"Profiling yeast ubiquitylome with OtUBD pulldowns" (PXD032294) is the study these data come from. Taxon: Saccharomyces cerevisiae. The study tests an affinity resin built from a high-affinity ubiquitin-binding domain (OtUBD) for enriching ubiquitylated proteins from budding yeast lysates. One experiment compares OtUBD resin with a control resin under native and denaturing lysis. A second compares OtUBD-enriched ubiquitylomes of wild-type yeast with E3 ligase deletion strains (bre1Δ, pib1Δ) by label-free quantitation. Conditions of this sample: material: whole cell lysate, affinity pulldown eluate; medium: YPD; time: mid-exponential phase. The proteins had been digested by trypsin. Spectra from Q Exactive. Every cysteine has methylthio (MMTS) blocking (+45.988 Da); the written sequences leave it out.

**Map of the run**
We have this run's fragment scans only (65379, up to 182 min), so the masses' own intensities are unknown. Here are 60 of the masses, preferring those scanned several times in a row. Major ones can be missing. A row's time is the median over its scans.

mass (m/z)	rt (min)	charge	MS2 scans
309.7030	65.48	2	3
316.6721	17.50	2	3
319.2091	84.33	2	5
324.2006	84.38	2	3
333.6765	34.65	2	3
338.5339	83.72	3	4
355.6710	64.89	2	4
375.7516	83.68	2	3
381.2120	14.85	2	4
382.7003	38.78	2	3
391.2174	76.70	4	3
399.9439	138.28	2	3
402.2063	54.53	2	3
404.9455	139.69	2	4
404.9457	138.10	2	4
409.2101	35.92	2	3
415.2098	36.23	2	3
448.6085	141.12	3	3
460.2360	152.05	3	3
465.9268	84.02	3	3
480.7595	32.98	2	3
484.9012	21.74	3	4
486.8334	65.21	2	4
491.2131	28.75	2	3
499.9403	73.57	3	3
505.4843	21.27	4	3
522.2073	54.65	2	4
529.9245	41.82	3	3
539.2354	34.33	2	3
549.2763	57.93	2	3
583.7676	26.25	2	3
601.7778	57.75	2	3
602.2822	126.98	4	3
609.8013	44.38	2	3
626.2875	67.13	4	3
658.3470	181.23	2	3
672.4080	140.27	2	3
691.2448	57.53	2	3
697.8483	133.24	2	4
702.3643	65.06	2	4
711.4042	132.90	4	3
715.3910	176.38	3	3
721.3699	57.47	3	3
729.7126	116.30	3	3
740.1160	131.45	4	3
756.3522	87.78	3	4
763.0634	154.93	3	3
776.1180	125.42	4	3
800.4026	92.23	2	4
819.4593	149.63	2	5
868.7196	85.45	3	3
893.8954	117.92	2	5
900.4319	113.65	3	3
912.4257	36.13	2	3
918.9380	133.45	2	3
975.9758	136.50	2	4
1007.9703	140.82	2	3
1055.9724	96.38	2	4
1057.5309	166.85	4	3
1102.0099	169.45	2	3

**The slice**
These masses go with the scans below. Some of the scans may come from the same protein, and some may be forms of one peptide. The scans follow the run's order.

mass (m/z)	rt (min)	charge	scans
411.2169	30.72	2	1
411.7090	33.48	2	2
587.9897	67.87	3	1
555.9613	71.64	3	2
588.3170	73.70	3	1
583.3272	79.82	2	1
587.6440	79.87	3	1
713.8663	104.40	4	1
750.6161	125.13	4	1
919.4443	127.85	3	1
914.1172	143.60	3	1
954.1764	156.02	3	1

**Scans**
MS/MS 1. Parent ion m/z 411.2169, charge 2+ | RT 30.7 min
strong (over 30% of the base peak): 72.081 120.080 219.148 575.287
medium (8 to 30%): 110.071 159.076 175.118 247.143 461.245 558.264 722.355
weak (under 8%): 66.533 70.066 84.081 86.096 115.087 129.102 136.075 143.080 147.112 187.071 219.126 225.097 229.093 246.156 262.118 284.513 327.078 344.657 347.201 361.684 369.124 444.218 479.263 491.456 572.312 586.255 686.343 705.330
Ions assigned:
ion	m/z
y1	175.118
y2	246.156
y3	347.201
y4	461.245
y5	575.287
y6	722.355
y6^2	361.684
b2	247.143
y4-NH3	444.218
y6-NH3	705.330
b5-H2O	558.264
a2	219.148
internal-NN	229.093
internal-FN	262.118
V immonium	72.081
F immonium	120.080
Sequence: VFNNTAR 99%
Source protein: Ribonucleoside-diphosphate reductase large chain 1 (RNR1, P21524) (or a close relative)

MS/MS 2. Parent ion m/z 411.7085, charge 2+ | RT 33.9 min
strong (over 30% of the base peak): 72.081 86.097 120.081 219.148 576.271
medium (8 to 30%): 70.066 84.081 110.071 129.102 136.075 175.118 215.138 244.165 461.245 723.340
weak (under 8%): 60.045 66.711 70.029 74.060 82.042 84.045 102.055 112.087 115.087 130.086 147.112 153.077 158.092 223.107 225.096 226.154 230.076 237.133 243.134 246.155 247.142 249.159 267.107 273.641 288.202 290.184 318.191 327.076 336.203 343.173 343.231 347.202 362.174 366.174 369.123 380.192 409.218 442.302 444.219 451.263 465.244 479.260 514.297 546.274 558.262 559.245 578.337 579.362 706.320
Compared with scan 1, this peptide measures about 0.98 Da heavier. The peaks in common include that scan's b2, y1, y2, y3 and y4. Moved by the same mass: scan 1's y5 to 576.271, y6 to 723.340.
Ions assigned:
ion	m/z
y1	175.118
y2	246.155
y3	347.202
y4	461.245
y5	576.271
y6	723.340
b2	247.142
y1-NH3	158.092
y4-NH3	444.219
y5-H2O	558.262
b5-H2O	559.245
a2	219.148
internal-N(deam)N	230.076
V immonium	72.081
T immonium	74.060
R-NH3 immonium	112.087
F immonium	120.081
Sequence: VFN(deam)NTAR 98%
Source protein: Ribonucleoside-diphosphate reductase large chain 1 (RNR1, P21524) (or a close relative)

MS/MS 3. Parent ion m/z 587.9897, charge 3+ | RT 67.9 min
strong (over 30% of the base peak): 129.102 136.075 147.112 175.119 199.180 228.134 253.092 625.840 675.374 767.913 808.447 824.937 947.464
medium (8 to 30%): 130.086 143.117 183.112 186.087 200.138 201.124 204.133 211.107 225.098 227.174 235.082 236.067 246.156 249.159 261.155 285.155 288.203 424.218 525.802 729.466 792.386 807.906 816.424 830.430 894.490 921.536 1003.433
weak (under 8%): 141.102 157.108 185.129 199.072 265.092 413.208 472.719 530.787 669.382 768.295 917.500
Ions assigned:
ion	m/z
y1	175.119
y5	669.382
y7	894.490
y8^2	525.802
y10^2	625.840
y11^2	675.374
y13^2	767.913
y14^2	824.937
b2	228.134
b3	285.155
b4	413.208
y1-H2O	157.108
y14-NH3^2	816.424
b2-NH3	211.107
a2	200.138
internal-GQ	186.087
internal-LI-CO	199.180
internal-LI	227.174
Sequence: INGQVAERPQHLIMR 99%
Source protein: Ribonucleoside-diphosphate reductase large chain 1 (RNR1, P21524)

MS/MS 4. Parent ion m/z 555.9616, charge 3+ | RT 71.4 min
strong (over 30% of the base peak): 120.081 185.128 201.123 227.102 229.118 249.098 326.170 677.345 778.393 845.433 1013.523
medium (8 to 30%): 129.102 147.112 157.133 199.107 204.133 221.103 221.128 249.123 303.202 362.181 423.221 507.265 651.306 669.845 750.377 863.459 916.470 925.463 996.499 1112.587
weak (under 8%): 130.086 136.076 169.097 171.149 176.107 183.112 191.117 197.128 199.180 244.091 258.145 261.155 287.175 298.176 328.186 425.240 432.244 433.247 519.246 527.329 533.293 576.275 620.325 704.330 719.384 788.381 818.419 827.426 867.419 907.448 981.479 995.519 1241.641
Ions assigned:
ion	m/z
y1	147.112
y4	519.246
y7	845.433
y7^2	423.221
y8	916.470
y9	1013.523
y9^2	507.265
y10	1112.587
y11	1241.641
y12^2	669.845
y13^2	719.384
b2	229.118
b3	328.186
b4	425.240
y1-H2O	129.102
y1-NH3	130.086
y2-H2O	258.145
y7-H2O	827.426
y9-H2O	995.519
y9-NH3	996.499
a2	201.123
internal-EVP	326.170
Sequence: VEVPEVPAPTKNEEK 99%
Source protein: Ribonucleoside-diphosphate reductase large chain 1 (RNR1, P21524)

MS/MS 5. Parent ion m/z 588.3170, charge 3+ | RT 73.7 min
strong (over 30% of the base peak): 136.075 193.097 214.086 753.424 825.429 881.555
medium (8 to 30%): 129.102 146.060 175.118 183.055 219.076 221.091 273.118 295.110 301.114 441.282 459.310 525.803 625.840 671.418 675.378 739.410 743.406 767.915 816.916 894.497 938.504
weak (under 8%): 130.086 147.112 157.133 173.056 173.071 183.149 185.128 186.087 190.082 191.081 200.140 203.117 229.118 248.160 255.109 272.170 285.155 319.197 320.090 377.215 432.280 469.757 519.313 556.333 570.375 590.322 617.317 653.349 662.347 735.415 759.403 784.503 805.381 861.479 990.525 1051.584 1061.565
Relative to scan 3, this peptide measures about 0.98 Da heavier. Shared peaks include scan 3's y1, y7, y8^2, y10^2, y11^2 and y13^2. Moved by the same mass, divided by the ion's charge: scan 3's b2 to 229.118, y14^2 to 825.429.
Ions assigned:
ion	m/z
y1	175.118
y7	894.497
y8^2	525.803
y9^2	590.322
y10^2	625.840
y11^2	675.378
y12^2	739.410
y13^2	767.915
y14^2	825.429
b2	229.118
y13-NH3^2	759.403
y14-NH3^2	816.916
internal-GQV	285.155
internal-N(deam)GQ	301.114
Sequence: IN(deam)GQVAERPQHLIMR 99%
Source protein: Ribonucleoside-diphosphate reductase large chain 1 (RNR1, P21524)

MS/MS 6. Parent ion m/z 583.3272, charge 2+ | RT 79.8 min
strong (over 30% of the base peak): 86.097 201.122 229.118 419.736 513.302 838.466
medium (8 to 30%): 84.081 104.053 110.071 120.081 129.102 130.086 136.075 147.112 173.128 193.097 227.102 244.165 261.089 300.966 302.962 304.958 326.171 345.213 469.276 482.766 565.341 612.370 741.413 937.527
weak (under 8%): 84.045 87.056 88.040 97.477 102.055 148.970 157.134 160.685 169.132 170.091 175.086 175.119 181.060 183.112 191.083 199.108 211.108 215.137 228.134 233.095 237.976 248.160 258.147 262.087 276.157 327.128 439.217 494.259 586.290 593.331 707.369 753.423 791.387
Against scan 4, the neutral mass is about 500.22 Da lighter. Shared peaks include that scan's b2 and y1. Moved by the same mass, divided by the ion's charge: scan 4's y7 to 345.213 (y3 here), y9 to 513.302 (y5 here), y10 to 612.370 (y6 here), y11 to 741.413 (y7 here), y12^2 to 419.736 (y8^2 here).
Ions assigned:
ion	m/z
y1	147.112
y2	248.160
y3	345.213
y5	513.302
y6	612.370
y7	741.413
y8	838.466
y8^2	419.736
y9	937.527
b2	229.118
y1-H2O	129.102
y1-NH3	130.086
b2-H2O	211.108
a2	201.122
internal-PT	199.108
internal-PE	227.102
internal-EVP	326.171
internal-PEVPA	494.259
E-H2O immonium	84.045
K-NH3 immonium	84.081
E immonium	102.055
Sequence: VEVPEVPAPTK 99%
Source protein: Ribonucleoside-diphosphate reductase large chain 1 (RNR1, P21524)

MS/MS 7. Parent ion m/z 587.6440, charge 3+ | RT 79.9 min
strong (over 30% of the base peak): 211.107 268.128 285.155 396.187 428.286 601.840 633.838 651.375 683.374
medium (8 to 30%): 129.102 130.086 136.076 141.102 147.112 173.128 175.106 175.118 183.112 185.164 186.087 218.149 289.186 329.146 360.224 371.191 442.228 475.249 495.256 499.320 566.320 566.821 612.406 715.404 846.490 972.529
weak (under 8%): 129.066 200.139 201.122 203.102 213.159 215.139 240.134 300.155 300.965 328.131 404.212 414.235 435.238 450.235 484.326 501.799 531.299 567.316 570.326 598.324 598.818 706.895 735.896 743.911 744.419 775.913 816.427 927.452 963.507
Ions assigned:
ion	m/z
y1	175.118
y3	435.238
y9^2	598.324
y10^2	633.838
y11^2	683.374
y13^2	775.913
b2	211.107
b3	268.128
b4	396.187
b5	495.256
y4-CH4SO	484.326
y4-NH3	531.299
y7-CH4SO	846.490
y9-CH4SO^2	566.320
y10-CH4SO^2	601.840
y11-CH4SO^2	651.375
y13-CH4SO^2	743.911
a2	183.112
a3	240.134
internal-GQV	285.155
internal-VAE	300.155
y9-CH4SO^2 isotope	566.821
y13-CH4SO^2 isotope	744.419
Sequence: IN(-nh3)GQVAERPQHLIM(ox)R 65% or another sequence or form 35%
Source protein: Ribonucleoside-diphosphate reductase large chain 1 (RNR1, P21524), if the peptide is right

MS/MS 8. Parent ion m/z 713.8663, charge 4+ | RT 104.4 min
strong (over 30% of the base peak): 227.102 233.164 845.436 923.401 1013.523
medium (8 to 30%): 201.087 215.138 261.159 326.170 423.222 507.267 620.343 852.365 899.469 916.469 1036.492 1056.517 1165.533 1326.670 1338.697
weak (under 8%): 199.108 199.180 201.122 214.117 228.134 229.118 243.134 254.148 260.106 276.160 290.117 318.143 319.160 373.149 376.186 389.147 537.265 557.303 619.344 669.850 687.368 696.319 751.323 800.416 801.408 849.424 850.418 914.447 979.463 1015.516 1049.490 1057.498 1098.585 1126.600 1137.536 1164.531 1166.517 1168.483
Against scan 4, the neutral mass is about 1186.57 Da heavier. Shared peaks include that scan's y7, y7^2, y8, y9, y9^2 and y12^2.
Ions assigned:
ion	m/z
y2	276.160
y7	845.436
y7^2	423.222
y8	916.469
y9	1013.523
y9^2	507.267
y12	1338.697
y12^2	669.850
b3	260.106
b4	389.147
internal-EVP	326.170
Sequence: GMAELNVQESKVEVPEVPAPTKNEEK 90%
Source protein: Ribonucleoside-diphosphate reductase large chain 1 (RNR1, P21524)

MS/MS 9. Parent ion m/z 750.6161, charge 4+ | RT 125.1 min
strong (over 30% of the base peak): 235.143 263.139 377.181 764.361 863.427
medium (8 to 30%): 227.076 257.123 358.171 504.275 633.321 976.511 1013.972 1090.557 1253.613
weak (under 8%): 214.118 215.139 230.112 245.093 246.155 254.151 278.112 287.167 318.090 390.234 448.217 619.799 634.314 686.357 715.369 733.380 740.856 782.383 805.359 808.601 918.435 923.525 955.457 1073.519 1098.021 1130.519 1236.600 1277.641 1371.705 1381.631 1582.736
Ions assigned:
ion	m/z
y3	390.234
y4	504.275
y5	633.321
y6	764.361
y7	863.427
y8	976.511
y9	1090.557
y10	1253.613
y13	1582.736
y17^2	1013.972
y19^2	1098.021
b2	263.139
b3	377.181
b4	448.217
b18^2	955.457
y9-NH3	1073.519
y10-NH3	1236.600
a2	235.143
internal-VN	214.118
internal-ATG	230.112
internal-PM(ox)	245.093
internal-NAA	257.123
internal-YN	278.112
internal-SDD	318.090
internal-NKD	358.171
Sequence: YVNAATGKPAPM(ox)ISDDVYNIVMENKDK 99%
Source protein: Ribonucleoside-diphosphate reductase large chain 1 (RNR1, P21524)

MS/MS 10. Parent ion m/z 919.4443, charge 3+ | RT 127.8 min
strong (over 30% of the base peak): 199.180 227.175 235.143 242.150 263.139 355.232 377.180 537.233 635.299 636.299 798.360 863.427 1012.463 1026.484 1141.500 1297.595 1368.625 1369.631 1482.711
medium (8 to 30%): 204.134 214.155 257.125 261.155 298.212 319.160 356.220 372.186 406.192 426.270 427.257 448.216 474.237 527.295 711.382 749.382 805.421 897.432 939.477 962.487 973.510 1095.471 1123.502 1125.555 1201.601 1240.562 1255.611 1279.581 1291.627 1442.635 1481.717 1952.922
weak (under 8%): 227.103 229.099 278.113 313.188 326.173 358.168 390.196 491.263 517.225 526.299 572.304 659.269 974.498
Compared with scan 9, this peptide measures about 243.12 Da lighter. The peaks in common include scan 9's b2, b3 and b4. Shifted by that mass: that scan's y4 to 261.155 (y2 here), y5 to 390.196 (y3 here).
Ions assigned:
ion	m/z
y2	261.155
y3	390.196
y4	537.233
y5	636.299
y6	749.382
y7	863.427
y8	1026.484
y9	1125.555
y12	1442.635
b2	263.139
b3	377.180
b4	448.216
b8	805.421
b10	973.510
b12	1201.601
y3-H2O	372.186
y5-CH4SO	572.304
y8-CH4SO	962.487
a2	235.143
internal-NAA	257.125
internal-NAAT	358.168
internal-NIVM(ox)	474.237
internal-PMISDD	659.269
Sequence: YVNAATGKPAPMISDDVYNIVM(ox)ENK 99%
Source protein: Ribonucleoside-diphosphate reductase large chain 1 (RNR1, P21524)

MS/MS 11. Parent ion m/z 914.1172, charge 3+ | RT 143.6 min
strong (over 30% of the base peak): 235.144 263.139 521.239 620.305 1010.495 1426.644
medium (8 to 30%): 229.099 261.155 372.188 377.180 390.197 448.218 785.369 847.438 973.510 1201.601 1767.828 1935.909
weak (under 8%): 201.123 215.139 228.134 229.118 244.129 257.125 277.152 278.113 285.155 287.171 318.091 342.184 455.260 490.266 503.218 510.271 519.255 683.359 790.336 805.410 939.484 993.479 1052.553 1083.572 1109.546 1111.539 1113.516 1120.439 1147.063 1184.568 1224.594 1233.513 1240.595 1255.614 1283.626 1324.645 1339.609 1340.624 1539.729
Against scan 10, this peptide measures about 15.98 Da lighter. The peaks in common include scan 10's b2, b3, b4, b8, b10, b12, y2 and y3. Moved by the same mass: scan 10's y4 to 521.239, y7 to 847.438, y8 to 1010.495, y12 to 1426.644.
Ions assigned:
ion	m/z
y2	261.155
y3	390.197
y4	521.239
y7	847.438
y8	1010.495
y10	1224.594
y11	1339.609
y12	1426.644
y13	1539.729
y15	1767.828
y17	1935.909
y20^2	1111.539
y21^2	1147.063
b2	263.139
b3	377.180
b4	448.218
b5	519.255
b6	620.305
b8	805.410
b10	973.510
b12	1201.601
b23^2	1240.595
y2-NH3	244.129
y3-H2O	372.188
y8-NH3	993.479
b11-H2O	1052.553
b12-NH3	1184.568
a2	235.144
internal-IS	201.123
internal-NI	228.134
internal-PM	229.099
internal-NAA	257.125
internal-YN	278.113
internal-VNA	285.155
internal-TGK	287.171
internal-SDD	318.091
internal-PMI	342.184
internal-VYNI	490.266
internal-PAPMI	510.271
Sequence: YVNAATGKPAPMISDDVYNIVMENK 99%
Source protein: Ribonucleoside-diphosphate reductase large chain 1 (RNR1, P21524)

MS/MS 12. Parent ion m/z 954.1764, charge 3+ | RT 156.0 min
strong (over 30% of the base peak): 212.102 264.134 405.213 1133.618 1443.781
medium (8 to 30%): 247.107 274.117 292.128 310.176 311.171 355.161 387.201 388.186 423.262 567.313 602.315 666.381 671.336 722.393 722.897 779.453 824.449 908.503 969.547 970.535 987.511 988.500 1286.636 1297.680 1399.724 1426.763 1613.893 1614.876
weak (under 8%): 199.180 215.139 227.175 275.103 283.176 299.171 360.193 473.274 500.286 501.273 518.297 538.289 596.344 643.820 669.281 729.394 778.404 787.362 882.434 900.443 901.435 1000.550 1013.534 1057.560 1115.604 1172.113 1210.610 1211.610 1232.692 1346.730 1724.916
Ions assigned:
ion	m/z
y2	310.176
y3	423.262
y4	538.289
y5	666.381
y7	908.503
y9	1133.618
y9^2	567.313
y10	1232.692
y11	1346.730
y12	1443.781
y12^2	722.393
y14	1613.893
y19^2	1057.560
y21^2	1172.113
b2	292.128
b3	405.213
b4	518.297
y9-H2O	1115.604
y12-NH3	1426.763
y15-NH3	1724.916
b2-H2O	274.117
b2-NH3	275.103
b3-H2O	387.201
b3-NH3	388.186
b4-H2O	500.286
b4-NH3	501.273
b5-NH3	602.315
b6-H2O	729.394
b8-H2O	901.435
b12-H2O	1286.636
b13-H2O	1399.724
a2	264.134
internal-LI-CO	199.180
internal-PN	212.102
internal-IT	215.139
internal-LI	227.175
internal-IQG	299.171
internal-PNV	311.171
internal-PQE	355.161
y12^2 isotope	722.897
Sequence: QYLITQN(deam)GSIQGLPNVPQELKDLYK 80% or QYLITQNGSIQ(deam)GLPNVPQELKDLYK 15%
The fragments leave the site open.
Source protein: Ribonucleoside-diphosphate reductase large chain 1 (RNR1, P21524)

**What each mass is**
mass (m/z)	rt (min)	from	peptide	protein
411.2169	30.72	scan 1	VFNNTAR	RNR1 (or a close relative)
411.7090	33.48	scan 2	VFN(deam)NTAR	RNR1 (or a close relative)
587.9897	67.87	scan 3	INGQVAERPQHLIMR	RNR1
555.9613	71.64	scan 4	VEVPEVPAPTKNEEK	RNR1
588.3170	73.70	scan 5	IN(deam)GQVAERPQHLIMR	RNR1
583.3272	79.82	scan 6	VEVPEVPAPTK	RNR1
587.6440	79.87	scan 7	IN(-nh3)GQVAERPQHLIM(ox)R (uncertain)	RNR1, if the peptide is right
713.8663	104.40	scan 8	GMAELNVQESKVEVPEVPAPTKNEEK	RNR1
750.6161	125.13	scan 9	YVNAATGKPAPM(ox)ISDDVYNIVMENKDK	RNR1
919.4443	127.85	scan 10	YVNAATGKPAPMISDDVYNIVM(ox)ENK	RNR1
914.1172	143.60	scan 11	YVNAATGKPAPMISDDVYNIVMENK	RNR1
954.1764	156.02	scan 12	QYLITQN(deam)GSIQGLPNVPQELKDLYK (site uncertain)	RNR1

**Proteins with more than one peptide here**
- Scans 1, 2, 3, 4, 5, 6, 8, 9, 10, 11 and 12: 8 peptides of Ribonucleoside-diphosphate reductase large chain 1 (RNR1, P21524). These scans cover residues 104-130, 159-173, 278-284, 661-685 and 828-853 of its 888 residues. 1 of the peptides could also come from a close relative. Scan 7 may belong here too.